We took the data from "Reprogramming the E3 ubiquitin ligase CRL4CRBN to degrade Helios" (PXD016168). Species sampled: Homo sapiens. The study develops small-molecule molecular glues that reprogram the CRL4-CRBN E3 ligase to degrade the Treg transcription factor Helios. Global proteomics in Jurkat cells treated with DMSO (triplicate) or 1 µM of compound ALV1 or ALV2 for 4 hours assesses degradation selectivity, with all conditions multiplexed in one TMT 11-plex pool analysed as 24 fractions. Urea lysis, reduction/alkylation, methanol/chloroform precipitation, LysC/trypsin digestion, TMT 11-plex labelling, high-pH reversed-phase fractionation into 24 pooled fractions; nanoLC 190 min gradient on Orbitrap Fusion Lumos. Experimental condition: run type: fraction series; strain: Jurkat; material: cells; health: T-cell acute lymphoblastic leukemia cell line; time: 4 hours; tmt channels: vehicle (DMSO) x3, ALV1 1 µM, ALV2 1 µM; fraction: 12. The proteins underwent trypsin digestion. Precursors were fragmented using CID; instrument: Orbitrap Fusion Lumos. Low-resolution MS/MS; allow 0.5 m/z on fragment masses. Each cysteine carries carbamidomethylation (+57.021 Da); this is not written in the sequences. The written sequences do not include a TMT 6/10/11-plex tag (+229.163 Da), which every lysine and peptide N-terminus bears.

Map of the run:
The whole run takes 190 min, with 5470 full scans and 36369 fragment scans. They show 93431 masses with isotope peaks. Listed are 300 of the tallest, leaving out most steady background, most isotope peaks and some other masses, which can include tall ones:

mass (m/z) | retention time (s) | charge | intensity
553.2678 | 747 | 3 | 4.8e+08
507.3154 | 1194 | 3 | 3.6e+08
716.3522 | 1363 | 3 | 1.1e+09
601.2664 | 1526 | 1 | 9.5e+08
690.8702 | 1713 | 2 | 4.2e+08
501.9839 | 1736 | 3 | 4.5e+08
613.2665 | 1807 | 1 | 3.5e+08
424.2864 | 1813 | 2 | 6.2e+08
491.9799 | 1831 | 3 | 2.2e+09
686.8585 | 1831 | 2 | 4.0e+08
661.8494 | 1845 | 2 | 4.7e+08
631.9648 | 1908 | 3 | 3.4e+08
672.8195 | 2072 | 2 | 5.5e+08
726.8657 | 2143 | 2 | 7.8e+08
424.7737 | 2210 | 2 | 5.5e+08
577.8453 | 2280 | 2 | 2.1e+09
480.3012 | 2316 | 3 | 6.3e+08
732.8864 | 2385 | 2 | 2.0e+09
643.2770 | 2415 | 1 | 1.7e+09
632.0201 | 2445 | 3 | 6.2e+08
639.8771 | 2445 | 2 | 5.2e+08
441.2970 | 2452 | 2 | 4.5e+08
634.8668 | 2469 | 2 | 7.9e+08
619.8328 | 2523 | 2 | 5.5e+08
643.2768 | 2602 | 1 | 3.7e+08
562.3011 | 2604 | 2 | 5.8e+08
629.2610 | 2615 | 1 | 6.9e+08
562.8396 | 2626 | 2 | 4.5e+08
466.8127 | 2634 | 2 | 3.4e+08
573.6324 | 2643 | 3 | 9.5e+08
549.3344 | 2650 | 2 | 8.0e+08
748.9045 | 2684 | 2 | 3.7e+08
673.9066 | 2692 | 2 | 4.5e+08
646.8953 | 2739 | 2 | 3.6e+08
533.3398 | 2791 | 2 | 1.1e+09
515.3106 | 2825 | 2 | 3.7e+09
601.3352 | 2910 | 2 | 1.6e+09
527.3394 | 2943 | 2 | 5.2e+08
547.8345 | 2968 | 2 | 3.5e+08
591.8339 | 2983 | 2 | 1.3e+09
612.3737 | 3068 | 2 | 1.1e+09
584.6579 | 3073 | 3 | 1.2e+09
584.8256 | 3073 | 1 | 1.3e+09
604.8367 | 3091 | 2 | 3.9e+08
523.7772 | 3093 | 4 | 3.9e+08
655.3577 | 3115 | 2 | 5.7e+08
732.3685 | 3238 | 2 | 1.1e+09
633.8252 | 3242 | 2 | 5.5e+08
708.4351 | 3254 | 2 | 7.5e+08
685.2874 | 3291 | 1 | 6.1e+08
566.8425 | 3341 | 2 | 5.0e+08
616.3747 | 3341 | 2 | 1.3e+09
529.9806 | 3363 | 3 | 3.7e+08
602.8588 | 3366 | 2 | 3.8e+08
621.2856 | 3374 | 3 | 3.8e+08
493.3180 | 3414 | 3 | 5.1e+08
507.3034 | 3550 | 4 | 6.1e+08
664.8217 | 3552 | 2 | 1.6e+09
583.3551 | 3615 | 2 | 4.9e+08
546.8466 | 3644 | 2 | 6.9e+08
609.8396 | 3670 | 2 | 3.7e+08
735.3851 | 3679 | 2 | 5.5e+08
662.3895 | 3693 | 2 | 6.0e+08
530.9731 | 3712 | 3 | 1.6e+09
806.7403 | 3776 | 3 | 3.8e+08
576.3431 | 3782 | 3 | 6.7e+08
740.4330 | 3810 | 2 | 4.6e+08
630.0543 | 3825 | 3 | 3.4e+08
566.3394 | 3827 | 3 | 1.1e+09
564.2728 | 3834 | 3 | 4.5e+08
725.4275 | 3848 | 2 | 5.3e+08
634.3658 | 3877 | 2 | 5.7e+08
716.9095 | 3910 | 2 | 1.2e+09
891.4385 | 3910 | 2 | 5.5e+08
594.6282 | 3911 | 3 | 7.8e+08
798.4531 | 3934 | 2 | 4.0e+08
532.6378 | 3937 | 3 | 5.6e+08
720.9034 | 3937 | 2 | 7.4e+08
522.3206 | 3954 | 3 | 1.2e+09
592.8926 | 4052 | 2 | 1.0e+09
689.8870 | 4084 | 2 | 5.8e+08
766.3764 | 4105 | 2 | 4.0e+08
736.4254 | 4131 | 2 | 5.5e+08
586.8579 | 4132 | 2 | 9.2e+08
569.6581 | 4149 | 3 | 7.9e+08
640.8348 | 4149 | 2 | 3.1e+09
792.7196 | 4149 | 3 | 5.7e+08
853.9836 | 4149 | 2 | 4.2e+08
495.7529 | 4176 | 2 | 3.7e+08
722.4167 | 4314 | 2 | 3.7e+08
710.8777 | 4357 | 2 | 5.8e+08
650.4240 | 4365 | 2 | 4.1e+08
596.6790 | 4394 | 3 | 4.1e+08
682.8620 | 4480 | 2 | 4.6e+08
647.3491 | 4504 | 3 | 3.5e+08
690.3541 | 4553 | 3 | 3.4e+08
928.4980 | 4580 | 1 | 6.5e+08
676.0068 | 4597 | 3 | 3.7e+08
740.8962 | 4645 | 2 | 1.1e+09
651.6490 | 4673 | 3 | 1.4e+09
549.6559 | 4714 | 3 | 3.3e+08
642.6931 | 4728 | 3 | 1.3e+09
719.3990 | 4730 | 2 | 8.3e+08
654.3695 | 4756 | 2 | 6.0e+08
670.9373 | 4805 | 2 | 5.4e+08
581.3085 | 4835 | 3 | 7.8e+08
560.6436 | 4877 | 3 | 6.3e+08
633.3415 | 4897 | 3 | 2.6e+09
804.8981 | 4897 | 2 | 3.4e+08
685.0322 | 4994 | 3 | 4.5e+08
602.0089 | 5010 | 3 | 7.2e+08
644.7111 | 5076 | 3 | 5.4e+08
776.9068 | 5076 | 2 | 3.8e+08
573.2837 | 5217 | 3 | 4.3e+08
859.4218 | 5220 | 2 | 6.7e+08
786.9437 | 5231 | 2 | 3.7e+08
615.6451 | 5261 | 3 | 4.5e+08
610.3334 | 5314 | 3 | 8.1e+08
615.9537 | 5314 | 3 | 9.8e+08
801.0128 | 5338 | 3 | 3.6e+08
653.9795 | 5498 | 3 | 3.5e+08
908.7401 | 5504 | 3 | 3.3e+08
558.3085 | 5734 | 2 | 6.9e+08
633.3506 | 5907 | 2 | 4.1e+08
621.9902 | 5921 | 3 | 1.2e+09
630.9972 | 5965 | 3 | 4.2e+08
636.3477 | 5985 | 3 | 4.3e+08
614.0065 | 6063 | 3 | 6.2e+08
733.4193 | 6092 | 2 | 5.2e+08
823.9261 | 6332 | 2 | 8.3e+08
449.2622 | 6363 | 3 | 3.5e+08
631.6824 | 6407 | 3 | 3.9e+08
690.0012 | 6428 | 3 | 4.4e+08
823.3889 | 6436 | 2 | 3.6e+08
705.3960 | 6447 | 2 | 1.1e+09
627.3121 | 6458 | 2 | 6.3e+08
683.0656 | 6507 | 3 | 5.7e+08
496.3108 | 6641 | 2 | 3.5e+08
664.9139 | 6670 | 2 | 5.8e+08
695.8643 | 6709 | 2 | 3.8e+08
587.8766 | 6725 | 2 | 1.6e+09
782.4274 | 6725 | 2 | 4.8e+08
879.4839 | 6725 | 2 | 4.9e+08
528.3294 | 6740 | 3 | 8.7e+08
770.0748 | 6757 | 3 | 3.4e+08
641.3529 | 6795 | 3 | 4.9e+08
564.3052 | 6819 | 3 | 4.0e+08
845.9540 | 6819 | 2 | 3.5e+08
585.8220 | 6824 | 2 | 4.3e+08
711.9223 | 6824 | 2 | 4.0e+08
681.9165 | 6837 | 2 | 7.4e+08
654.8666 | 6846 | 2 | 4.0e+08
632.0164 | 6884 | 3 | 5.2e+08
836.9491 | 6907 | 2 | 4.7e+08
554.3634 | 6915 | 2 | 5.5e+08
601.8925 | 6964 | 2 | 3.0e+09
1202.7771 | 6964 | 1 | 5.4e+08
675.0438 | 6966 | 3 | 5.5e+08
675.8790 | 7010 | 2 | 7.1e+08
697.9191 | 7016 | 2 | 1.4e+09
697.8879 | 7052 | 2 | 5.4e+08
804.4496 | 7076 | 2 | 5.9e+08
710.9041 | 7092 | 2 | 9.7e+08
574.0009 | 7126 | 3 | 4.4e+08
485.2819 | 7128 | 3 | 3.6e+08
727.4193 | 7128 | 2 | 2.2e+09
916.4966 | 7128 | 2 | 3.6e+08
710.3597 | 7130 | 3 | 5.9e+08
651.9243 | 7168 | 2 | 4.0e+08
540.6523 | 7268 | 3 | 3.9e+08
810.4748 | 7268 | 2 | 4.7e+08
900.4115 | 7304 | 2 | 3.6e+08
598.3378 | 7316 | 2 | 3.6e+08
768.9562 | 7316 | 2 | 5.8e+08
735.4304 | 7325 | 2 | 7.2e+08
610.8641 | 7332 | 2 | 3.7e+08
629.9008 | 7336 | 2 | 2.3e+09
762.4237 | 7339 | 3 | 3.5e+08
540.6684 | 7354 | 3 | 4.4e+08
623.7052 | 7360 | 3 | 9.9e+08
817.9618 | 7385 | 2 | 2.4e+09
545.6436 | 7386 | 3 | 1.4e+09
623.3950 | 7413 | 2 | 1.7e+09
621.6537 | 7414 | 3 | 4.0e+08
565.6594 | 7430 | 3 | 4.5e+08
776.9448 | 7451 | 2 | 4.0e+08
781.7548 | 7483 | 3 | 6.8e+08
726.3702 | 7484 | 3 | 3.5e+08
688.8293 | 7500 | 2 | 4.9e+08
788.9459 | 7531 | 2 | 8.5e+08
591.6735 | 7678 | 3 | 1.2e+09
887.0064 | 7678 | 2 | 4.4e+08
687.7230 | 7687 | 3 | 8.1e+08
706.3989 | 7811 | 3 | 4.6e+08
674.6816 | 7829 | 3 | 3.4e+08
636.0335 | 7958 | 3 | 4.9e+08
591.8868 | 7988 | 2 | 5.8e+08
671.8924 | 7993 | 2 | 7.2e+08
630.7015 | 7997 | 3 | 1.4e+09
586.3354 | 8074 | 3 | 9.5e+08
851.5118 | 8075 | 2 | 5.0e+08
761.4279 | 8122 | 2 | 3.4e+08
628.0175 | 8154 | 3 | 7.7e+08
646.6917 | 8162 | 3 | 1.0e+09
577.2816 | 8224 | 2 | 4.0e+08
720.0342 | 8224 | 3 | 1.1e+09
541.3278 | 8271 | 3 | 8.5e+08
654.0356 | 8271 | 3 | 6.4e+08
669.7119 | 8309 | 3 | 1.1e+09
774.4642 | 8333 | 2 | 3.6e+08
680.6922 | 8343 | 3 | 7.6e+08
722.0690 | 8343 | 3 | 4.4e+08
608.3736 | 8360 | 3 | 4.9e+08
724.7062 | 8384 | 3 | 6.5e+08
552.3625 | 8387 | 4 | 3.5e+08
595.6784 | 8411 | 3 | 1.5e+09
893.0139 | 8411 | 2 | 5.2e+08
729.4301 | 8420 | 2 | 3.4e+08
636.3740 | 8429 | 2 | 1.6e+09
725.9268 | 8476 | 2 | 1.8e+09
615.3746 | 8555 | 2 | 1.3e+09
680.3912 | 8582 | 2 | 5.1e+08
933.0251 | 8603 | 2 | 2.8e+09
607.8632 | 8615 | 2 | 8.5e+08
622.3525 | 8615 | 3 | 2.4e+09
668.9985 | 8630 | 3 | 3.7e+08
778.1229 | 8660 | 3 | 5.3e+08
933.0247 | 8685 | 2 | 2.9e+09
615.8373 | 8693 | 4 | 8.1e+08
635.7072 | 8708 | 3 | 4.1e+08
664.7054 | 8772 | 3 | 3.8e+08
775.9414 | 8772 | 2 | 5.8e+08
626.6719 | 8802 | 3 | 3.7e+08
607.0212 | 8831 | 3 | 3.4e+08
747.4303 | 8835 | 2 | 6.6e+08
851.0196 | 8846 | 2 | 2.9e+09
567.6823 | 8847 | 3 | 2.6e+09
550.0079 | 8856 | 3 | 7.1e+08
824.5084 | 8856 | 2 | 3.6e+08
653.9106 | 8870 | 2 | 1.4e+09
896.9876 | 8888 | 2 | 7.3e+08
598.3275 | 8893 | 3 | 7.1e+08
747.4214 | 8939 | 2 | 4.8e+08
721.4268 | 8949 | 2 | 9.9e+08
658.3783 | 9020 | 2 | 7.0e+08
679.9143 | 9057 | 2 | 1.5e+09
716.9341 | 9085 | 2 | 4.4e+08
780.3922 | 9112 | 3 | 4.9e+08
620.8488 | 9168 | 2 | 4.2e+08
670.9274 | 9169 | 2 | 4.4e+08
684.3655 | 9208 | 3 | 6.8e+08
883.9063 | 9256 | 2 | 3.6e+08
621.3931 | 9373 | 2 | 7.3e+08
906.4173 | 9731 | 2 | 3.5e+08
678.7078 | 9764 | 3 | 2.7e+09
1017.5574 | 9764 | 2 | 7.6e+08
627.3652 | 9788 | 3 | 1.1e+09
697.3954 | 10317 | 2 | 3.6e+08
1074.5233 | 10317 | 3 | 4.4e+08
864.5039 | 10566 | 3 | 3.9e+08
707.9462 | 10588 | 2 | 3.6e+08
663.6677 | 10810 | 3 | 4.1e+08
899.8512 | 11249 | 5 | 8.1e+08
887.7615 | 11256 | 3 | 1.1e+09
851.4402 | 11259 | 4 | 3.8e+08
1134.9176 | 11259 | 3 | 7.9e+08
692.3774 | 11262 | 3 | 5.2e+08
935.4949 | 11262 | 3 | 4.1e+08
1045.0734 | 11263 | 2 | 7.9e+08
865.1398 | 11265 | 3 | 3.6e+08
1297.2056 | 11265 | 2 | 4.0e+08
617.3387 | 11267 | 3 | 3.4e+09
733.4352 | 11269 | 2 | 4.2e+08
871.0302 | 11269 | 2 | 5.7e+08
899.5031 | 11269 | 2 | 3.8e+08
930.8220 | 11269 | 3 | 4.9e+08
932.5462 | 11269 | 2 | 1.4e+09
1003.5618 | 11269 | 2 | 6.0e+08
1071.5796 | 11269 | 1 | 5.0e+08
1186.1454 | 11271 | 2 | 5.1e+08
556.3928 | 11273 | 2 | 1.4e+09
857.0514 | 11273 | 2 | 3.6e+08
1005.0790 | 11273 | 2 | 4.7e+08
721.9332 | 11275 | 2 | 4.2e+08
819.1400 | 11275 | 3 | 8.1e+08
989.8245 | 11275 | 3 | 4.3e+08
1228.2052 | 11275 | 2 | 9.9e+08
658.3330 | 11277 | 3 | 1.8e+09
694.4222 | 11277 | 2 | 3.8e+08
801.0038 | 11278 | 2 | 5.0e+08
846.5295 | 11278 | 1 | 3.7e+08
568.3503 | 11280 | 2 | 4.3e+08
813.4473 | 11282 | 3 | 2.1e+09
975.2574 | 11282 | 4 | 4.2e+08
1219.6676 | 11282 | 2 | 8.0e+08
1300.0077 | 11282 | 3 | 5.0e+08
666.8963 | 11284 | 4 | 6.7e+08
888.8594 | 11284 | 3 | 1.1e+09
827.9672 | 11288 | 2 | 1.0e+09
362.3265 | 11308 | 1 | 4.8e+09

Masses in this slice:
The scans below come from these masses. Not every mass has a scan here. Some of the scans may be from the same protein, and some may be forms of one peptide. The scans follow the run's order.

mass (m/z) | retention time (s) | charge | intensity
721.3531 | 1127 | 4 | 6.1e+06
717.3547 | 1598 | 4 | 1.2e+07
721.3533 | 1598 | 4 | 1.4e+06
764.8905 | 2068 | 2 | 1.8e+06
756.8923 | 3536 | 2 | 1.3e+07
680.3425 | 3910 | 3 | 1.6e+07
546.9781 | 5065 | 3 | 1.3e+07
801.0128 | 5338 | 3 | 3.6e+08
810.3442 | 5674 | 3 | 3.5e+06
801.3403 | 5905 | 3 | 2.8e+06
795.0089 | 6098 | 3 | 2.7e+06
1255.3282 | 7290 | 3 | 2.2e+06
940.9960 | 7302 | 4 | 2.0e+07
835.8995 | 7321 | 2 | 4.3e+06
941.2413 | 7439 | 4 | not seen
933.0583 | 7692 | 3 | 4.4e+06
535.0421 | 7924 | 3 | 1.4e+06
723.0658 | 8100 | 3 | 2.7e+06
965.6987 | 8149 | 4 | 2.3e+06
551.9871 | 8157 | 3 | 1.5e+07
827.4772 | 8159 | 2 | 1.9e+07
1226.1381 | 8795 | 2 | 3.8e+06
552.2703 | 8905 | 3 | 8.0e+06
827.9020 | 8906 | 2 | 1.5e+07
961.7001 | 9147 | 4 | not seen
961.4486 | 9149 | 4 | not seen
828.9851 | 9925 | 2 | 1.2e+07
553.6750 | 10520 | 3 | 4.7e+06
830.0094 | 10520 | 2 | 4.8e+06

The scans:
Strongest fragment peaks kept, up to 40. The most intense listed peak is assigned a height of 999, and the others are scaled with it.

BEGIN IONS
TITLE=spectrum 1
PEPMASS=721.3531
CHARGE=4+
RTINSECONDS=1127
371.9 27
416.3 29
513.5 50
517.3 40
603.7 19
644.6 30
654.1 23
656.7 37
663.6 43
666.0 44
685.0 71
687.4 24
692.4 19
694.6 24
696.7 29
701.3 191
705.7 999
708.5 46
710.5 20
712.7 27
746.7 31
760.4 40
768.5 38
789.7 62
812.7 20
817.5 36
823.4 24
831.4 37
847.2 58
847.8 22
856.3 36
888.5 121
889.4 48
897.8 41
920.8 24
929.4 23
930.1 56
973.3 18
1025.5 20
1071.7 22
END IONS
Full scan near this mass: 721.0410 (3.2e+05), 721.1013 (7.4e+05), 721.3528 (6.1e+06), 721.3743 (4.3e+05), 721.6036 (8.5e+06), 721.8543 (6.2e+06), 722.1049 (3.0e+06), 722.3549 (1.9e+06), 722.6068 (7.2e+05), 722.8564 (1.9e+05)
Peak labels: {"416.3": "y4", "517.3": "y5", "760.4": "y7", "831.4": "y8", "888.5": "y9", "889.4": "y9 M+1", "1025.5": "y10"}
Proposed sequence: DSPGRPVPVATETSSM[Oxidation]HGANETPSGR
Estimated confidence: 99%
Source protein: Transforming acidic coiled-coil-containing protein 3 (TACC3, Q9Y6A5)

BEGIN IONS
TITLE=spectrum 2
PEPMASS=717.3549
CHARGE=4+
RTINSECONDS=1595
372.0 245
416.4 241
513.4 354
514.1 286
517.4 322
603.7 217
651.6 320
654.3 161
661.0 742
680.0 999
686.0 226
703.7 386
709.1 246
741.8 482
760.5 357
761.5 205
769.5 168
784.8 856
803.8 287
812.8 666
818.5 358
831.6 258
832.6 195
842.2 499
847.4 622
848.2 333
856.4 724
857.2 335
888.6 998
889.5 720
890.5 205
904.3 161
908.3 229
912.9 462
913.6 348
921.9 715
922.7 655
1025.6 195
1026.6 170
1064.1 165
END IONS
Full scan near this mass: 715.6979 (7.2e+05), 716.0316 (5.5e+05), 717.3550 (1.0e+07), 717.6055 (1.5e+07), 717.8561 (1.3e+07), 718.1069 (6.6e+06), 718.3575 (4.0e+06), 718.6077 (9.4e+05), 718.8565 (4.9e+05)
Against scan 1, this peptide measures about 15.99 Da lighter. Shared peaks include scan 1's y4, y5, y7, y8, y9 and y10.
Peak labels: {"372.0": "b5^2+", "416.4": "y4", "517.4": "y5", "603.7": "b10^2+", "654.3": "b11^2+", "709.1": "y21^3+", "760.5": "y7", "761.5": "y7 M+1", "803.8": "b14-H2O^2+", "812.8": "b14^2+ or y24^3+", "831.6": "y8", "856.4": "b15^2+", "888.6": "y9", "889.5": "y9 M+1", "921.9": "b16^2+", "1025.6": "y10"}
Proposed sequence: DSPGRPVPVATETSSMHGANETPSGR
Estimated confidence: 90%
Source protein: Transforming acidic coiled-coil-containing protein 3 (TACC3, Q9Y6A5)

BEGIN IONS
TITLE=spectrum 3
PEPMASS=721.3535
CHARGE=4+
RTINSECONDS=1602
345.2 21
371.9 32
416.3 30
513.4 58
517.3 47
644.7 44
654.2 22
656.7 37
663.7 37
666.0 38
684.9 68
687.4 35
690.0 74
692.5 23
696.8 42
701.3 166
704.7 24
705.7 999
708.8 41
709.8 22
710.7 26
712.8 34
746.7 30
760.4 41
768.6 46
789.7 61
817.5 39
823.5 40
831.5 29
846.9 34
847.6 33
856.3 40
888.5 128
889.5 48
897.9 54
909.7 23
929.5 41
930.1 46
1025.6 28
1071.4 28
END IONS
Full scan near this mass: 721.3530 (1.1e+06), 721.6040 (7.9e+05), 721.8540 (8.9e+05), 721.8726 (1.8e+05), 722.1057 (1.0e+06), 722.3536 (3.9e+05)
Same precursor as scan 1, but 8 min later. The peaks in common include that scan's y5, y7, y8, y9 and y10.
Peak labels: {"345.2": "b1", "517.3": "y5", "760.4": "y7", "831.5": "y8", "888.5": "y9", "889.5": "y9 M+1", "929.5": "b16^2+", "1025.6": "y10"}
Proposed sequence: DSPGRPVPVATETSSM[Oxidation]HGANETPSGR
Estimated confidence: 98%
Source protein: Transforming acidic coiled-coil-containing protein 3 (TACC3, Q9Y6A5)

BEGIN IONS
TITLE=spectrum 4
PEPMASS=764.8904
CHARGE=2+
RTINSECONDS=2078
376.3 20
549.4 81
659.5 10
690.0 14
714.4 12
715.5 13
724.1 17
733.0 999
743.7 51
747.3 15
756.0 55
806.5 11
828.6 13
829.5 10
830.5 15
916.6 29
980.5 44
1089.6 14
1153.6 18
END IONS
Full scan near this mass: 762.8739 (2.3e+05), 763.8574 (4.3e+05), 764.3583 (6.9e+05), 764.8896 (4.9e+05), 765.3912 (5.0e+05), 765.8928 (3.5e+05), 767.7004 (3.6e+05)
Peak labels: {"376.3": "y1", "549.4": "b3", "756.0": "parent-H2O^2+", "806.5": "b5", "980.5": "y6", "1153.6": "b8"}
Proposed sequence: GFDQEM[Oxidation]AEK
Estimated confidence: 90%
Source protein: Thioredoxin reductase 3 (TXNRD3, Q86VQ6)

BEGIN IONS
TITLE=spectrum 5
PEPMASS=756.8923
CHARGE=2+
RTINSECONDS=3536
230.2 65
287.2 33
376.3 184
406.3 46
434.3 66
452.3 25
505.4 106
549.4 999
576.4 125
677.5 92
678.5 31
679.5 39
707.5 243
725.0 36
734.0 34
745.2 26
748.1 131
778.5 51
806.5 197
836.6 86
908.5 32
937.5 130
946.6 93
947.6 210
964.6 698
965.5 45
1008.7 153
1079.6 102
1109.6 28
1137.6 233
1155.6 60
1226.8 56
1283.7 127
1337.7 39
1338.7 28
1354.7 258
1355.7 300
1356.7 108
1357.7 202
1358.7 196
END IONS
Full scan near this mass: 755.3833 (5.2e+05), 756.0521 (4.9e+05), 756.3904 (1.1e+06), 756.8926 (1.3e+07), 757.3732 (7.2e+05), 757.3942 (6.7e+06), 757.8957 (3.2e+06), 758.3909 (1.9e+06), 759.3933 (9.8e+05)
Compared with scan 4, the neutral mass is about 16.00 Da lighter. The peaks in common include scan 4's b3, b5 and y1. Shifted by that mass: scan 4's b8 to 1137.6, y6 to 964.6.
Peak labels: {"287.2": "b1", "376.3": "y1", "406.3": "a2", "434.3": "b2", "505.4": "y2", "549.4": "b3", "576.4": "y3", "677.5": "b4", "678.5": "b4 M+1", "707.5": "y4", "748.1": "parent-H2O^2+", "778.5": "a5", "806.5": "b5", "836.6": "y5", "937.5": "b6", "946.6": "y6-H2O", "947.6": "y6-NH3", "964.6": "y6", "965.5": "y6 M+1", "1008.7": "b7", "1079.6": "y7", "1109.6": "a8", "1137.6": "b8", "1226.8": "y8"}
Proposed sequence: GFDQEMAEK
Estimated confidence: 99%
Source protein: Thioredoxin reductase 3 (TXNRD3, Q86VQ6)

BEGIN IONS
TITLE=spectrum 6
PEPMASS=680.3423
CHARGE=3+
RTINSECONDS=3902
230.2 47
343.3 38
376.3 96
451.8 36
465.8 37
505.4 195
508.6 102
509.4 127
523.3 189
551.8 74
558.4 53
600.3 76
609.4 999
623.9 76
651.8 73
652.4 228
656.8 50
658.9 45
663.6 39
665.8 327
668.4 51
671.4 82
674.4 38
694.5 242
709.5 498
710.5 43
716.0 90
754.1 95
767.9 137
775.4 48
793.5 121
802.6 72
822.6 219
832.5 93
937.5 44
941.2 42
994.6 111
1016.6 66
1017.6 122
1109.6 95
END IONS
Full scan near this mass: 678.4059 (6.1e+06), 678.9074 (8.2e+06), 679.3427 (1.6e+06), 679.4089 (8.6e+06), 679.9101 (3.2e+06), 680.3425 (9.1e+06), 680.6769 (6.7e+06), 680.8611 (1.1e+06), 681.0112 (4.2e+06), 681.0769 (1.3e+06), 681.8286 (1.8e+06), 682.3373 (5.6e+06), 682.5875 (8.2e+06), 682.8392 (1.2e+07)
Peak labels: {"376.3": "y1", "465.8": "b6^2+", "505.4": "y2", "523.3": "b7^2+", "551.8": "b8^2+", "600.3": "b9-H2O^2+", "609.4": "b3 or b9^2+", "623.9": "y9^2+", "652.4": "y3", "665.8": "b10^2+", "674.4": "parent-H2O^3+", "694.5": "b11^2+", "709.5": "y4", "710.5": "y4 M+1", "716.0": "y11^2+", "767.9": "b12^2+", "775.4": "b5-H2O", "793.5": "b5", "822.6": "y5", "832.5": "b13^2+", "937.5": "y6", "994.6": "y7", "1109.6": "y8"}
Proposed sequence: SYEPSHDGDLGFEK
Estimated confidence: 99%
Source protein: Tyrosine-protein kinase Lck (LCK, P06239)

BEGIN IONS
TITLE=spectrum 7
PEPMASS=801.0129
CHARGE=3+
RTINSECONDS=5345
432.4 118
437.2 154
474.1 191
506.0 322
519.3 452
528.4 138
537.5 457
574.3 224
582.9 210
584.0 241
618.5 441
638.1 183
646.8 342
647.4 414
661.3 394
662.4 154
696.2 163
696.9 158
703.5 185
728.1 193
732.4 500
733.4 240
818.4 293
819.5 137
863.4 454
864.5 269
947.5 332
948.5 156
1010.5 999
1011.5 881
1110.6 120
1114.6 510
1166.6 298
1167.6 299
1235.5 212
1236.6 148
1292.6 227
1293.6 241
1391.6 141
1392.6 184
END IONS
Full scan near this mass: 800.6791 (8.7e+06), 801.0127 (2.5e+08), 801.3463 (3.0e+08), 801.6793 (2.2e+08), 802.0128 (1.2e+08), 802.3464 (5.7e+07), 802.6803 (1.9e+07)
Peak labels: {"432.4": "y7^2+ or y12^3+", "437.2": "y3", "506.0": "y8^2+", "519.3": "b2", "574.3": "y4", "582.9": "b8^2+", "584.0": "y10^2+", "618.5": "b9^2+", "646.8": "b10^2+", "661.3": "y5", "662.4": "y5 M+1", "696.2": "b11^2+", "703.5": "b4", "728.1": "y13^2+", "732.4": "y6", "733.4": "y6 M+1", "818.4": "b5", "819.5": "b5 M+1", "863.4": "y7", "864.5": "y7 M+1", "947.5": "b6", "948.5": "b6 M+1", "1010.5": "y8", "1166.6": "y10", "1235.5": "b9", "1236.6": "b9 M+1", "1292.6": "b10", "1391.6": "b11"}
Proposed sequence: ECPSDECGAGVFMASHFDR
Estimated confidence: 99%
Source protein: Ubiquitin-ribosomal protein eS31 fusion protein (RPS27A, P62979)

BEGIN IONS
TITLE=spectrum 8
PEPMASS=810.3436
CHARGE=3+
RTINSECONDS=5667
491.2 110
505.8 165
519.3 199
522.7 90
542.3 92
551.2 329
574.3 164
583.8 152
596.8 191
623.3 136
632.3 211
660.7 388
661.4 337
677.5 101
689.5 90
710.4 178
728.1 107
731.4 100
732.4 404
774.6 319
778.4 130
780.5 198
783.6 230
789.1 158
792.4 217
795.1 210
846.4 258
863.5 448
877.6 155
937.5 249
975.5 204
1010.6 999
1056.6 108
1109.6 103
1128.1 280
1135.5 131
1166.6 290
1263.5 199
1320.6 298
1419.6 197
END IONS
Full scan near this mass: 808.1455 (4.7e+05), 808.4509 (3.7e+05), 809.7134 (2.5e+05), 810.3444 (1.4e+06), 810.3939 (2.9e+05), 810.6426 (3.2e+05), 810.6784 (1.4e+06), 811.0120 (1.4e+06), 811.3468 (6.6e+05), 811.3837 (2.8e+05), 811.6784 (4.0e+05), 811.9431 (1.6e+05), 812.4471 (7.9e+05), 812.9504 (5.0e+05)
Against scan 7, this peptide measures about 27.99 Da heavier. The peaks in common include scan 7's y5, y6, y7, y8, y8^2+, y10, y10^2+ and y13^2+. Shifted by that mass, divided by the ion's charge: that scan's b4 to 731.4, b5 to 846.4, b6 to 975.5, b8^2+ to 596.8, b9 to 1263.5.
Peak labels: {"505.8": "y8^2+", "519.3": "b2", "574.3": "y4", "583.8": "y10^2+", "596.8": "b8^2+", "623.3": "b9-H2O^2+", "632.3": "b9^2+", "660.7": "b10^2+", "661.4": "y5", "710.4": "b11^2+", "728.1": "y13^2+", "731.4": "b4", "732.4": "y6", "792.4": "y14^2+", "846.4": "b5", "863.5": "y7", "975.5": "b6", "1010.6": "y8", "1109.6": "y9", "1128.1": "b18^2+", "1135.5": "b7", "1166.6": "y10", "1263.5": "b9", "1320.6": "b10", "1419.6": "b11"}
Proposed sequence: ECPS[Formyl]DECGAGVFMASHFDR
Estimated confidence: 85%
Source protein: Ubiquitin-ribosomal protein eS31 fusion protein (RPS27A, P62979)

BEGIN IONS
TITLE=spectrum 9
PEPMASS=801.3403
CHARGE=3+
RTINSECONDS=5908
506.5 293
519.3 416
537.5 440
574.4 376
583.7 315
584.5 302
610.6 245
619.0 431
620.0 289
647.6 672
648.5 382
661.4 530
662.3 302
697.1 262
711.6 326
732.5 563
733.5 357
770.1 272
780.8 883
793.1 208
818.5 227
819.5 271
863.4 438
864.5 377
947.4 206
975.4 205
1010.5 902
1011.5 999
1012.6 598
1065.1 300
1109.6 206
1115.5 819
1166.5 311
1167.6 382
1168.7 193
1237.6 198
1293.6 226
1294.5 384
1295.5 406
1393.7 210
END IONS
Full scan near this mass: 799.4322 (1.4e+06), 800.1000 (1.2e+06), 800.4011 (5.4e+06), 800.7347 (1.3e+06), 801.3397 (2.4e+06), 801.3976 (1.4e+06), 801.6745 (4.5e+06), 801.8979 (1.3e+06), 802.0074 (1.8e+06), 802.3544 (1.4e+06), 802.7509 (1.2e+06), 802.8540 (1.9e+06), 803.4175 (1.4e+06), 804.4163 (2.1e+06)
Peak labels: nothing assigned
Proposed sequence: unknown

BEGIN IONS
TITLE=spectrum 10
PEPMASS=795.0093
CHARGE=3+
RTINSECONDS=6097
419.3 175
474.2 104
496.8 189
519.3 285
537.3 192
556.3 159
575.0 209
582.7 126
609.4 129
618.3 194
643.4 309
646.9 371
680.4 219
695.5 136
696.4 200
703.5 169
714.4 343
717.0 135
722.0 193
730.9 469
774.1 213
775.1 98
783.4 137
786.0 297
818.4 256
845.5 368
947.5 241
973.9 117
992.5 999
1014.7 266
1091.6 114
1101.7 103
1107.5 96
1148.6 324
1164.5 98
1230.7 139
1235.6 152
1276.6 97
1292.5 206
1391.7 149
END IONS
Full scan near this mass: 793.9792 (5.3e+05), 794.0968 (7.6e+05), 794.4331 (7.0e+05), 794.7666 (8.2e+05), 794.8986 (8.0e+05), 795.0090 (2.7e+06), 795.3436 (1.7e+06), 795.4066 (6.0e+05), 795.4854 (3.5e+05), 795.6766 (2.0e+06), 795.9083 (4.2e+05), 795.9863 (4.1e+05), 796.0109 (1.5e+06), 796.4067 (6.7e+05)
Against scan 7, the neutral mass is about 18.01 Da lighter. Recurring here: scan 7's b4, b5, b6, b9, b9^2+, b10, b10^2+ and b11. Moved by the same mass: scan 7's y3 to 419.3, y4 to 556.3, y5 to 643.4, y6 to 714.4, y7 to 845.5.
Peak labels: {"419.3": "y3", "496.8": "y8^2+", "519.3": "b2", "556.3": "y4", "575.0": "y10^2+", "609.4": "b9-H2O^2+", "618.3": "b9^2+", "643.4": "y5", "646.9": "b10^2+", "696.4": "b11^2+ or y6-H2O", "703.5": "b4", "714.4": "y6", "783.4": "y14^2+", "818.4": "b5", "845.5": "y7", "947.5": "b6", "992.5": "y8", "1091.6": "y9", "1107.5": "b7", "1148.6": "y10", "1164.5": "b8", "1235.6": "b9", "1276.6": "y12", "1292.5": "b10", "1391.7": "b11"}
Proposed sequence: ECPSDECGAGVFMASHFD[Dehydrated]R
Estimated confidence: 60%
Alternatives: ECPSDECGAGVFMAS[Dehydrated]HFDR, probability 20%
Source protein: Ubiquitin-ribosomal protein eS31 fusion protein (RPS27A, P62979)

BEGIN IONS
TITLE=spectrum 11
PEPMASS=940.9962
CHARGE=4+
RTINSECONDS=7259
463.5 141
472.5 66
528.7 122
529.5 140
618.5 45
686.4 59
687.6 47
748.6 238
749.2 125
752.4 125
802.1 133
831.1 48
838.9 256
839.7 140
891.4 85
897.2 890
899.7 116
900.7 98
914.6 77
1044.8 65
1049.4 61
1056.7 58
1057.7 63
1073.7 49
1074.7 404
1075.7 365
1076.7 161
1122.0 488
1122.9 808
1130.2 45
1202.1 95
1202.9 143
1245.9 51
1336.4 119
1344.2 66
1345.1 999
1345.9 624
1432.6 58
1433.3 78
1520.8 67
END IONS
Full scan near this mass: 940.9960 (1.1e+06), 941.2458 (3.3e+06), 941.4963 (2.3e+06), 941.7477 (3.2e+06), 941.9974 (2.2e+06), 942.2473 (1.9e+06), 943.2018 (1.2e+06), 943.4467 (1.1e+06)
Peak labels: {"472.5": "y2-NH3", "618.5": "y3", "686.4": "b5", "748.6": "y19^3+", "838.9": "y13^2+", "899.7": "y6", "1044.8": "y17^2+", "1056.7": "b9-H2O", "1057.7": "b9-NH3", "1074.7": "b9", "1122.0": "y19^2+", "1202.1": "y20^2+ or b22-H2O^2+", "1344.2": "y23^2+"}
Proposed sequence: ALNSASTSLPTSCPGSEPVPTHQQGQPALELK
Estimated confidence: 90%
Source protein: Transforming acidic coiled-coil-containing protein 3 (TACC3, Q9Y6A5)

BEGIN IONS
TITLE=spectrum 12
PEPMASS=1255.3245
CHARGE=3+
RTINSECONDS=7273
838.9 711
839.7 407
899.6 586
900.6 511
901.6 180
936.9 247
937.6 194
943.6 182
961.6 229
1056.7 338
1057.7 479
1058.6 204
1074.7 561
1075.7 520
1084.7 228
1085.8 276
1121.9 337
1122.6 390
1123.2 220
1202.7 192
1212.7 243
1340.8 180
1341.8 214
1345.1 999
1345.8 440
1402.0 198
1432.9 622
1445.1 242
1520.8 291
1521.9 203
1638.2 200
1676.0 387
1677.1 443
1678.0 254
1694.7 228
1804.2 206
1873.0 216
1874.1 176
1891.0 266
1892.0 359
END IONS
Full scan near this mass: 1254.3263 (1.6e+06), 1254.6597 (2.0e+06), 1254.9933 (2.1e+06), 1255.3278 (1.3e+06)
Peak labels: {"899.6": "y6", "943.6": "b8-H2O", "961.6": "b8", "1056.7": "b9-H2O", "1074.7": "b9", "1084.7": "y8", "1121.9": "y19^2+", "1212.7": "y9", "1341.8": "y10", "1345.1": "y23^2+", "1445.1": "y25^2+", "1677.1": "y13", "1678.0": "y13 M+1", "1873.0": "y15 or b17-NH3"}
Proposed sequence: ALNSASTSLPTSCPGSEPVPTHQ[Deamidated]QGQPALELK isolated at M+2
Estimated confidence: 75%
Alternatives: ALNSASTSLPTSCPGSEPVPTHQQ[Deamidated]GQPALELK isolated at M+2, probability 5%; ALNSASTSLPTSCPGSEPVPTHQQGQ[Deamidated]PALELK isolated at M+2, probability 5%
Source protein: Transforming acidic coiled-coil-containing protein 3 (TACC3, Q9Y6A5)

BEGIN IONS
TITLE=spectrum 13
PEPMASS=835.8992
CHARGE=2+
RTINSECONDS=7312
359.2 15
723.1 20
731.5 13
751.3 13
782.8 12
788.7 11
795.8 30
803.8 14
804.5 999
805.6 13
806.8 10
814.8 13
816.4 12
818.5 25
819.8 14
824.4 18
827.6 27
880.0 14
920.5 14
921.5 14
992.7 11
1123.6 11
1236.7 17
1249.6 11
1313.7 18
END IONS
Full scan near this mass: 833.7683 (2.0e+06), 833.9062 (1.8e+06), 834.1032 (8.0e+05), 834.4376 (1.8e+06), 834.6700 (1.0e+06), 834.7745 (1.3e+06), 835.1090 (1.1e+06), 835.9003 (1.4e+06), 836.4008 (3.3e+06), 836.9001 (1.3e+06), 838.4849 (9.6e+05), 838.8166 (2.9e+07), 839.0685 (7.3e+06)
Peak labels: nothing assigned
Proposed sequence: EGPMFEAM[Oxidation]IMNR
Estimated confidence: 50%
Alternatives: EGPMFEAMIM[Oxidation]NR, probability 40%
Source protein: U2 snRNP-associated SURP motif-containing protein (U2SURP, O15042)

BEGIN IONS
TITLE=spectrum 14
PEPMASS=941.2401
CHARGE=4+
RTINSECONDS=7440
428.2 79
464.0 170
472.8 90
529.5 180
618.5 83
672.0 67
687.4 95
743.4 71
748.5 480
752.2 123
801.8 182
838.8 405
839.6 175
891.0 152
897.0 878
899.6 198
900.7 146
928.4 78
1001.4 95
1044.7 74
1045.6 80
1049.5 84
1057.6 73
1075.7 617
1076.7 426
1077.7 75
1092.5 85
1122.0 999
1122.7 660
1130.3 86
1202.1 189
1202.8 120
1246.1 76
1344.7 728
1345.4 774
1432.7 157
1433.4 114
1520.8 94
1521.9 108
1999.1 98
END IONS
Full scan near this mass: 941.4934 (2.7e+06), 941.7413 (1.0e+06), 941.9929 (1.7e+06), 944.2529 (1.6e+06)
Against scan 11, this peptide measures about 0.98 Da heavier. Shared peaks include scan 11's y3, y6, y13^2+, y17^2+, y19^2+, y19^3+ and y23^2+.
Peak labels: {"529.5": "b3", "618.5": "y3", "687.4": "b5", "748.5": "y19^3+", "801.8": "y20^3+", "838.8": "y13^2+", "899.6": "y6", "900.7": "y6 M+1", "928.4": "y24-H2O^3+", "1001.4": "y16^2+", "1044.7": "y17^2+", "1057.6": "b9-H2O", "1075.7": "b9", "1076.7": "b9 M+1", "1092.5": "b20^2+", "1122.0": "y19^2+", "1202.1": "y20^2+", "1202.8": "b22-H2O^2+", "1344.7": "y23^2+", "1520.8": "b13", "1521.9": "b13 M+1"}
Proposed sequence: ALN[Deamidated]SASTSLPTSCPGSEPVPTHQQGQPALELK
Estimated confidence: 75%
Source protein: Transforming acidic coiled-coil-containing protein 3 (TACC3, Q9Y6A5), if the peptide is right

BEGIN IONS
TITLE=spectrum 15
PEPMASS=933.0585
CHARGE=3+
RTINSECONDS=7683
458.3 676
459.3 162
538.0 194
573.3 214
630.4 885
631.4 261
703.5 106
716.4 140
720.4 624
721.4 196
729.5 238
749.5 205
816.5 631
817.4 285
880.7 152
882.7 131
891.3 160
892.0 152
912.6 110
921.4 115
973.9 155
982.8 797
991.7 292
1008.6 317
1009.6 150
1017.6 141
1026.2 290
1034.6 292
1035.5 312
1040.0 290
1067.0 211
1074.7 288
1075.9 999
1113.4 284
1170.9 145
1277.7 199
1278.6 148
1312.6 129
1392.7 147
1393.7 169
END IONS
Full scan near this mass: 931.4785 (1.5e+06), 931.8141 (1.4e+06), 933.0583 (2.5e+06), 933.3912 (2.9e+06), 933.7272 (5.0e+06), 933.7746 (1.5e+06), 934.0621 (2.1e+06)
Peak labels: {"458.3": "y3", "459.3": "y3 M+1", "573.3": "y4", "630.4": "y5", "631.4": "y5 M+1", "703.5": "y13^2+", "716.4": "b11-H2O^2+", "720.4": "b4", "721.4": "b4 M+1", "729.5": "y6", "816.5": "y7", "882.7": "y16^2+ or b14-H2O^2+", "891.3": "b14^2+", "912.6": "y8-NH3", "991.7": "b16^2+", "1113.4": "b19^2+", "1170.9": "b20^2+", "1277.7": "b9", "1278.6": "b9 M+1", "1392.7": "b10"}
Proposed sequence: ECNSPGCGWDGGDCSLSVGDPWR
Estimated confidence: 90%
Source protein: Neurogenic locus notch homolog protein 3 (NOTCH3, Q9UM47)

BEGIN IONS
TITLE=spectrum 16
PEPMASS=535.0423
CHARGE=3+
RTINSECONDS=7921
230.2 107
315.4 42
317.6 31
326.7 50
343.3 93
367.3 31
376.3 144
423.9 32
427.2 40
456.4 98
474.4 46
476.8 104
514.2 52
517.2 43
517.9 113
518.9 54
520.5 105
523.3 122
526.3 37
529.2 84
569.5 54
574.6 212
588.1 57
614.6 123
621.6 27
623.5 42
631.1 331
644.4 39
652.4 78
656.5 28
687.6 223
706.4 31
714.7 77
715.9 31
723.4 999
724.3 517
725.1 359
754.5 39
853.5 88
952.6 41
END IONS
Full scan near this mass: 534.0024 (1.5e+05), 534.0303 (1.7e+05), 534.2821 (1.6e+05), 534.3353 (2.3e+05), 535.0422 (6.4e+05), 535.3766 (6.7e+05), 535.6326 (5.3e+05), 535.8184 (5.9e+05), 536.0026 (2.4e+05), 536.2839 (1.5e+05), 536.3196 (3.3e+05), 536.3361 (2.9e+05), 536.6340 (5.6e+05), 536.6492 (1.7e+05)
Peak labels: {"315.4": "a1", "343.3": "b1", "367.3": "y2^2+", "376.3": "y1", "423.9": "y3^2+", "456.4": "b2", "474.4": "y4^2+", "517.9": "y5^2+", "529.2": "parent-H2O^3+", "569.5": "b3", "574.6": "y6^2+", "614.6": "b7^2+", "631.1": "y7^2+", "656.5": "b4"}
Proposed sequence: LILSTLKK
Estimated confidence: 65%
Alternatives: LIISTLKK, probability 35%
Source protein: Uridine-cytidine kinase-like 1 (UCKL1, Q9NWZ5) (or a close relative)

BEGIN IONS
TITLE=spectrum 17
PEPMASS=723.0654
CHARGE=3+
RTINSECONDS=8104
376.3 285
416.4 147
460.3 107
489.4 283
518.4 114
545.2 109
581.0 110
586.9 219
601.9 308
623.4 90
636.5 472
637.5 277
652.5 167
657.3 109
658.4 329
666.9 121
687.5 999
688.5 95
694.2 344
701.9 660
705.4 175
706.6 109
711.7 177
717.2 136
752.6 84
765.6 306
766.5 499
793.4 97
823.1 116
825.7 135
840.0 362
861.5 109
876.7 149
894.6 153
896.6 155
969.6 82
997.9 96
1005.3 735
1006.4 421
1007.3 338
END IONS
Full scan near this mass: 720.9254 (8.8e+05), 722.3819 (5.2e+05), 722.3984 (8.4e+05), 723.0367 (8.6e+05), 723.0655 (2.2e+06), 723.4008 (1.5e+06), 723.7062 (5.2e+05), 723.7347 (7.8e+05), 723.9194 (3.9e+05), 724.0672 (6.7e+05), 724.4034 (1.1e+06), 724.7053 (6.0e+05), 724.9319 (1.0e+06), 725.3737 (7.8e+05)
Peak labels: {"376.3": "y1", "460.3": "b6^2+", "489.4": "y2", "581.0": "b9^2+", "636.5": "y3", "701.9": "b11^2+", "717.2": "parent-H2O^3+", "765.6": "y4", "766.5": "b12^2+", "840.0": "b13^2+", "894.6": "y5", "896.6": "b14^2+"}
Proposed sequence: GSRPYESGPLEEFLK
Estimated confidence: 99%
Source protein: 85/88 kDa calcium-independent phospholipase A2 (PLA2G6, O60733)

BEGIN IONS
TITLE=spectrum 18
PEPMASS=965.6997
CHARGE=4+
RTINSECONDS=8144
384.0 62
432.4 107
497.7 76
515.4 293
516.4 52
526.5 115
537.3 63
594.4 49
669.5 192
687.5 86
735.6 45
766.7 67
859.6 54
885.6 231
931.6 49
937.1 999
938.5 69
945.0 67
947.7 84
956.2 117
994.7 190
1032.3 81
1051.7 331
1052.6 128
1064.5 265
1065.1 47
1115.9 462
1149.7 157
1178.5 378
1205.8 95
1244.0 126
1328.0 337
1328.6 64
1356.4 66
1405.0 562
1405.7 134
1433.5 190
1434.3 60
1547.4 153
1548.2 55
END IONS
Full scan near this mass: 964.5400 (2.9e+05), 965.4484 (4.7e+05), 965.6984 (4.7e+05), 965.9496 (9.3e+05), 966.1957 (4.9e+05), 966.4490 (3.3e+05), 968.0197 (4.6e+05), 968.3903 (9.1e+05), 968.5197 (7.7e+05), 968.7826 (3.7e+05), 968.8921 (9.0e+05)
Peak labels: {"384.0": "b6^2+", "432.4": "b7^2+", "515.4": "b3", "516.4": "b3 M+1", "526.5": "b9^2+", "669.5": "b5", "735.6": "y13^2+", "937.1": "y28^3+ or y17^2+", "994.7": "b8", "1051.7": "b9", "1052.6": "b9 M+1", "1064.5": "y32^3+", "1115.9": "y34^3+", "1149.7": "y22^2+", "1178.5": "y23^2+", "1205.8": "b11", "1244.0": "y24^2+ or b25^2+", "1328.0": "y26^2+", "1356.4": "y27^2+", "1405.0": "y28^2+", "1433.5": "y29^2+", "1547.4": "y31^2+"}
Proposed sequence: ATIPGPPMGPGPAMGPEGAANMGTPM[Oxidation]MPDNGAVHNDR isolated at M+1
Estimated confidence: 35%
Alternatives: ATIPGPPMGPGPAMGPEGAANMGTPMM[Oxidation]PDNGAVHNDR isolated at M+1, probability 30%; ATIPGPPMGPGPAMGPEGAANM[Oxidation]GTPMMPDNGAVHNDR isolated at M+1, probability 10%; ATIPGPPMGPGPAMGPEGAANMGTPM[Oxidation]MPDN[Deamidated]GAVHNDR, probability 10%
Source protein: Paraspeckle component 1 (PSPC1, Q8WXF1), if the peptide is right

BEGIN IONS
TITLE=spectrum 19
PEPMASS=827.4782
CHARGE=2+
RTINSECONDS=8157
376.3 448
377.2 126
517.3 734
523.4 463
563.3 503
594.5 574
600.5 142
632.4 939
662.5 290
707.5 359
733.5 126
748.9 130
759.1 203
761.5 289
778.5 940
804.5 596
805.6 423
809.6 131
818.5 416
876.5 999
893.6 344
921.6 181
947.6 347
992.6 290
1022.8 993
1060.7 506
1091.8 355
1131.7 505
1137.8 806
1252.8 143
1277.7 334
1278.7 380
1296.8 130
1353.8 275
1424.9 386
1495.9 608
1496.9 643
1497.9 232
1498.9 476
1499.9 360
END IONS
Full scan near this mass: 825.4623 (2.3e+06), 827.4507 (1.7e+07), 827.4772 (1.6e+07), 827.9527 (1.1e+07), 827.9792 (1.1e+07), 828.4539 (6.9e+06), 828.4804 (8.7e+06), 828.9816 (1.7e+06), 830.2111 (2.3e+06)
Peak labels: {"376.3": "y1", "377.2": "y1 M+1", "517.3": "b3", "523.4": "y2", "594.5": "y3", "632.4": "b4", "707.5": "y4", "733.5": "b5", "818.5": "parent-H2O^2+", "921.6": "y6", "947.6": "b7", "1022.8": "y7", "1060.7": "b8", "1131.7": "b9", "1137.8": "y8", "1252.8": "y9", "1278.7": "b10", "1353.8": "y10"}
Proposed sequence: ATDDTTLLAFK
Estimated confidence: 99%
Source protein: Unconventional myosin-VIIb (MYO7B, Q6PIF6)

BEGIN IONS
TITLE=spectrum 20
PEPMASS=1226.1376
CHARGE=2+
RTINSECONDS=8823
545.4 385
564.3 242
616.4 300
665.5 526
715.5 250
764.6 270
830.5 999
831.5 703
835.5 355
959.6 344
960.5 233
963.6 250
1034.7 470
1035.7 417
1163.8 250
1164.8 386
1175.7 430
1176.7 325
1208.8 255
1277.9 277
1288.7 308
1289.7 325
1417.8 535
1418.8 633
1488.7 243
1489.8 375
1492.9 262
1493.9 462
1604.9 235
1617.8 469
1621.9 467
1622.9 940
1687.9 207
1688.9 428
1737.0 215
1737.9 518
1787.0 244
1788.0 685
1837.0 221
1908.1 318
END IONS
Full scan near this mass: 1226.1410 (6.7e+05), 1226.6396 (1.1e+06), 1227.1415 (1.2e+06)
Peak labels: {"545.4": "b2", "564.3": "y3", "616.4": "b3", "665.5": "y4", "715.5": "b4", "764.6": "y5", "830.5": "b5", "835.5": "y6", "959.6": "b6", "960.5": "b6 M+1", "963.6": "y7", "1034.7": "y8", "1163.8": "y9", "1175.7": "b8", "1176.7": "b8 M+1", "1288.7": "b9", "1417.8": "b10", "1488.7": "b11", "1492.9": "y12", "1604.9": "y13-NH3", "1621.9": "y13", "1687.9": "b13", "1737.0": "y14", "1787.0": "b14"}
Proposed sequence: WEAVDESELEAQAVTTSK
Estimated confidence: 99%
Source protein: U2 snRNP-associated SURP motif-containing protein (U2SURP, O15042)

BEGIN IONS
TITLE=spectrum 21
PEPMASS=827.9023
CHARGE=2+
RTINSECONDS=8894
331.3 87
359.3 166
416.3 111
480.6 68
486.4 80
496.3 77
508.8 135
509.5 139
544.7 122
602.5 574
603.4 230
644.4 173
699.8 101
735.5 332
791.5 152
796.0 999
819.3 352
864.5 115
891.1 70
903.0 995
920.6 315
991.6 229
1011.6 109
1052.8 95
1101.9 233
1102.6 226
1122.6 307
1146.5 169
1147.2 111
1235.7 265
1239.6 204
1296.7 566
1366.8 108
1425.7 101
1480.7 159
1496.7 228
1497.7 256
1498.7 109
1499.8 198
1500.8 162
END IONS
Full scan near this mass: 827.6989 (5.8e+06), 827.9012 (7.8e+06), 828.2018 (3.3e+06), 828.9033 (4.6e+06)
Peak labels: {"331.3": "a1", "359.3": "b1", "416.3": "b2", "644.4": "b4", "735.5": "y6", "791.5": "b5", "819.3": "parent-H2O^2+", "864.5": "y7", "920.6": "b6", "991.6": "b7", "1011.6": "y8", "1122.6": "b8", "1235.7": "b9", "1239.6": "y10", "1296.7": "y11", "1366.8": "b10", "1480.7": "b11"}
Proposed sequence: EGPMFEAMIMNR
Estimated confidence: 99%
Source protein: U2 snRNP-associated SURP motif-containing protein (U2SURP, O15042)

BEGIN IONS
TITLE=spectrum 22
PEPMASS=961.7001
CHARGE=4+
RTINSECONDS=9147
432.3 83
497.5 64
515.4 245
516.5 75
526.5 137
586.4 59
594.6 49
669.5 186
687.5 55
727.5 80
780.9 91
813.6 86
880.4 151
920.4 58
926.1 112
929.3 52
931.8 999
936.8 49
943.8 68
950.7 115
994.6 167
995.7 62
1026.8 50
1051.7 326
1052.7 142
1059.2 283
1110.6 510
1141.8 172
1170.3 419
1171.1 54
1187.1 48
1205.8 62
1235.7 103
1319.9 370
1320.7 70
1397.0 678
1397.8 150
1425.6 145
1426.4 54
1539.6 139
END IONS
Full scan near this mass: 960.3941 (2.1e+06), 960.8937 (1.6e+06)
Peak labels: {"432.3": "b7^2+", "497.5": "b3-H2O", "515.4": "b3", "516.5": "b3 M+1", "526.5": "b9^2+", "669.5": "b5", "687.5": "b13^2+", "727.5": "y13^2+", "880.4": "y26^3+", "929.3": "y17^2+", "931.8": "y28^3+", "950.7": "y29^3+", "994.6": "b8", "995.7": "b8 M+1", "1026.8": "y31^3+", "1051.7": "b9", "1052.7": "b9 M+1", "1059.2": "y32^3+", "1110.6": "y34^3+", "1141.8": "y22^2+", "1170.3": "y23^2+", "1205.8": "b11", "1235.7": "y24^2+", "1319.9": "y26^2+", "1397.0": "y28^2+", "1425.6": "y29^2+", "1539.6": "y31^2+"}
Proposed sequence: ATIPGPPMGPGPAMGPEGAANMGTPMMPDNGAVHNDR isolated at M+1
Estimated confidence: 65%
Alternatives: ATIPGPPMGPGPAMGPEGAANMGTPMMPDN[Deamidated]GAVHNDR, probability 15%; ATIPGPPMGPGPAMGPEGAAN[Deamidated]MGTPMMPDNGAVHNDR, probability 5%
Source protein: Paraspeckle component 1 (PSPC1, Q8WXF1)

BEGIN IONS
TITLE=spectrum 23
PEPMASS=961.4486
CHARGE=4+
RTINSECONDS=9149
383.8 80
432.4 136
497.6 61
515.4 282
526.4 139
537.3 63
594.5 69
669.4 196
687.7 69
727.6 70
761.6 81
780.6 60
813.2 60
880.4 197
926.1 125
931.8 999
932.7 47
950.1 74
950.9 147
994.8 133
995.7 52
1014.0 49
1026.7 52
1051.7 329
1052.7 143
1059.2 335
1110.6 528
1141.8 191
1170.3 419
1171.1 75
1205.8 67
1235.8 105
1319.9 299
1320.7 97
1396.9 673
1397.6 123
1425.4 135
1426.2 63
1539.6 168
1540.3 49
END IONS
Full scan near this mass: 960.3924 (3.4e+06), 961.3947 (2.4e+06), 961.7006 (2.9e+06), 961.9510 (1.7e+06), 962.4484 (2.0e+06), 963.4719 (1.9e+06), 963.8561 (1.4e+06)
Peak labels: {"383.8": "b6^2+", "432.4": "b7^2+", "515.4": "b3", "526.4": "b9^2+", "594.5": "b4-H2O", "669.4": "b5", "727.6": "y13^2+", "761.6": "y22^3+", "780.6": "y23^3+", "880.4": "y26^3+", "931.8": "y28^3+", "950.9": "y29^3+", "994.8": "b8", "995.7": "b8 M+1", "1026.7": "y31^3+", "1051.7": "b9", "1052.7": "b9 M+1", "1059.2": "y32^3+", "1110.6": "y34^3+", "1141.8": "y22^2+", "1170.3": "y23^2+", "1205.8": "b11", "1235.8": "y24^2+", "1319.9": "y26^2+", "1396.9": "y28^2+", "1425.4": "y29^2+", "1539.6": "y31^2+"}
Proposed sequence: ATIPGPPMGPGPAMGPEGAANMGTPMMPDNGAVHNDR
Estimated confidence: 90%
Source protein: Paraspeckle component 1 (PSPC1, Q8WXF1)

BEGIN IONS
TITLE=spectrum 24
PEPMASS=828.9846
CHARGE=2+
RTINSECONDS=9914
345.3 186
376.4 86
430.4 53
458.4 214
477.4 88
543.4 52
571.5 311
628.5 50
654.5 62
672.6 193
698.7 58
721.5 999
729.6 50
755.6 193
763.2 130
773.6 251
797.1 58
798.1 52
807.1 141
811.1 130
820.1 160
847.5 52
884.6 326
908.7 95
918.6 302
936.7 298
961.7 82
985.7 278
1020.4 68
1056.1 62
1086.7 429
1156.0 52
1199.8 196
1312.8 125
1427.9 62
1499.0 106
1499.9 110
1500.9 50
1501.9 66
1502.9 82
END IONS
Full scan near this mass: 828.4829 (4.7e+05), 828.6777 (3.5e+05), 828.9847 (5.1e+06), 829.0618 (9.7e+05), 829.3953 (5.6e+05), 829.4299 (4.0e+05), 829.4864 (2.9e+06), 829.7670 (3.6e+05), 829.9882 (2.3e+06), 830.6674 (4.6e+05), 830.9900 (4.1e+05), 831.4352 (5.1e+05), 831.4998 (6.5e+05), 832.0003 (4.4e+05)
Peak labels: {"345.3": "b1", "376.4": "y1", "430.4": "a2", "458.4": "b2", "477.4": "y2", "543.4": "a3", "571.5": "b3", "654.5": "b4-H2O", "672.6": "b4", "721.5": "y4", "755.6": "b5-H2O", "773.6": "b5", "820.1": "parent-H2O^2+", "884.6": "y5", "908.7": "a6", "918.6": "b6-H2O", "936.7": "b6", "985.7": "y6", "1086.7": "y7", "1199.8": "y8", "1312.8": "y9"}
Proposed sequence: DLLTTYPFTK
Estimated confidence: 99%
Source protein: Unconventional myosin-VIIb (MYO7B, Q6PIF6)

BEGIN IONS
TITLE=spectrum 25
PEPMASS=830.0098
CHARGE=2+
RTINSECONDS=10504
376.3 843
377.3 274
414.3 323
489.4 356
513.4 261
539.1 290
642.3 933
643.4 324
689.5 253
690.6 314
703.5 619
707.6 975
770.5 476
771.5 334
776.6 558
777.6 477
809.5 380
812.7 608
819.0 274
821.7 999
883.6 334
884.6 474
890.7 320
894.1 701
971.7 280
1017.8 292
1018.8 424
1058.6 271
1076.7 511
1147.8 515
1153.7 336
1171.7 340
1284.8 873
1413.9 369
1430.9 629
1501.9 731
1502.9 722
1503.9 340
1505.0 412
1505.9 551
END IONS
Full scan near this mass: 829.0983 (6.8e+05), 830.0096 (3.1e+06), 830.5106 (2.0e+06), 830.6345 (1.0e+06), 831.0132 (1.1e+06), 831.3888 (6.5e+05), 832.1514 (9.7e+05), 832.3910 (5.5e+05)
Peak labels: {"376.3": "y1", "377.3": "y1 M+1", "414.3": "b2", "489.4": "y2", "513.4": "b3", "642.3": "b4", "643.4": "b4 M+1", "689.5": "y4", "770.5": "b5", "776.6": "y5", "883.6": "b6", "1017.8": "y7", "1153.7": "b9-NH3"}
Proposed sequence: PSVEQLSSLIK
Estimated confidence: 99%
Source protein: Trafficking protein particle complex subunit 8 (TRAPPC8, Q9Y2L5)

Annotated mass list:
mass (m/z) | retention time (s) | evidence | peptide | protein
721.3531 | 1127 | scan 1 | DSPGRPVPVATETSSM[Oxidation]HGANETPSGR | TACC3
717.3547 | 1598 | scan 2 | DSPGRPVPVATETSSMHGANETPSGR | TACC3
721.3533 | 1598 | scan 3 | DSPGRPVPVATETSSM[Oxidation]HGANETPSGR | TACC3
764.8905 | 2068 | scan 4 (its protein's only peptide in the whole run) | GFDQEM[Oxidation]AEK | TXNRD3 (rests on one peptide)
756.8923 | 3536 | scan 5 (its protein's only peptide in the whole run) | GFDQEMAEK | TXNRD3 (rests on one peptide)
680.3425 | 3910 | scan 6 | SYEPSHDGDLGFEK | LCK
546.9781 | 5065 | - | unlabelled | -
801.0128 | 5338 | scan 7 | ECPSDECGAGVFMASHFDR | RPS27A
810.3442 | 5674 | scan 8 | ECPS[Formyl]DECGAGVFMASHFDR | RPS27A
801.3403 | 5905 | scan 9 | unlabelled | -
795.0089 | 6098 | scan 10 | ECPSDECGAGVFMASHFD[Dehydrated]R (site uncertain) | RPS27A
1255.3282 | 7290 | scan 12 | ALNSASTSLPTSCPGSEPVPTHQ[Deamidated]QGQPALELK isolated at M+2 (uncertain) | TACC3
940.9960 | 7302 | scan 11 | ALNSASTSLPTSCPGSEPVPTHQQGQPALELK | TACC3
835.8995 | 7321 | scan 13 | EGPMFEAM[Oxidation]IMNR (site uncertain) | U2SURP
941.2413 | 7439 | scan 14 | ALN[Deamidated]SASTSLPTSCPGSEPVPTHQQGQPALELK (uncertain) | TACC3, if the peptide is right
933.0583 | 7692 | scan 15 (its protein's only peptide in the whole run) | ECNSPGCGWDGGDCSLSVGDPWR | NOTCH3 (rests on one peptide)
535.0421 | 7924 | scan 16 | LILSTLKK (I or L uncertain) | UCKL1 (or a close relative)
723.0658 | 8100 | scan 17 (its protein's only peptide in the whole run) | GSRPYESGPLEEFLK | PLA2G6 (rests on one peptide)
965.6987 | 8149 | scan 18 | ATIPGPPMGPGPAMGPEGAANMGTPM[Oxidation]MPDNGAVHNDR isolated at M+1 (only a guess) | PSPC1, if the peptide is right
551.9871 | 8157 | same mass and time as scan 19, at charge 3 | ATDDTTLLAFK | MYO7B
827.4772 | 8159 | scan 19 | ATDDTTLLAFK | MYO7B
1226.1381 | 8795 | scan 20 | WEAVDESELEAQAVTTSK | U2SURP
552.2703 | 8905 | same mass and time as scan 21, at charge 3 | EGPMFEAMIMNR | U2SURP
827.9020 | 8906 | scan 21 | EGPMFEAMIMNR | U2SURP
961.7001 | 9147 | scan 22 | ATIPGPPMGPGPAMGPEGAANMGTPMMPDNGAVHNDR isolated at M+1 (uncertain) | PSPC1
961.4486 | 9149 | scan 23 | ATIPGPPMGPGPAMGPEGAANMGTPMMPDNGAVHNDR | PSPC1
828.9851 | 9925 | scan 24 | DLLTTYPFTK | MYO7B
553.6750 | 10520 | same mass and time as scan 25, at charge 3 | PSVEQLSSLIK | TRAPPC8
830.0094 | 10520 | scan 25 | PSVEQLSSLIK | TRAPPC8

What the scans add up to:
- Scans 1, 2, 3, 11 and 12: 2 peptides of Transforming acidic coiled-coil-containing protein 3 (TACC3, Q9Y6A5). These scans cover residues 490-521 and 569-594 of its 838 residues. Scan 14 may belong here too.
- Scans 13, 20 and 21: 2 peptides of U2 snRNP-associated SURP motif-containing protein (U2SURP, O15042). These scans cover residues 441-452 and 761-778 of its 1029 residues.
- Scans 19 and 24: 2 peptides of Unconventional myosin-VIIb (MYO7B, Q6PIF6). These scans cover residues 1514-1524 and 2044-2053 of its 2116 residues.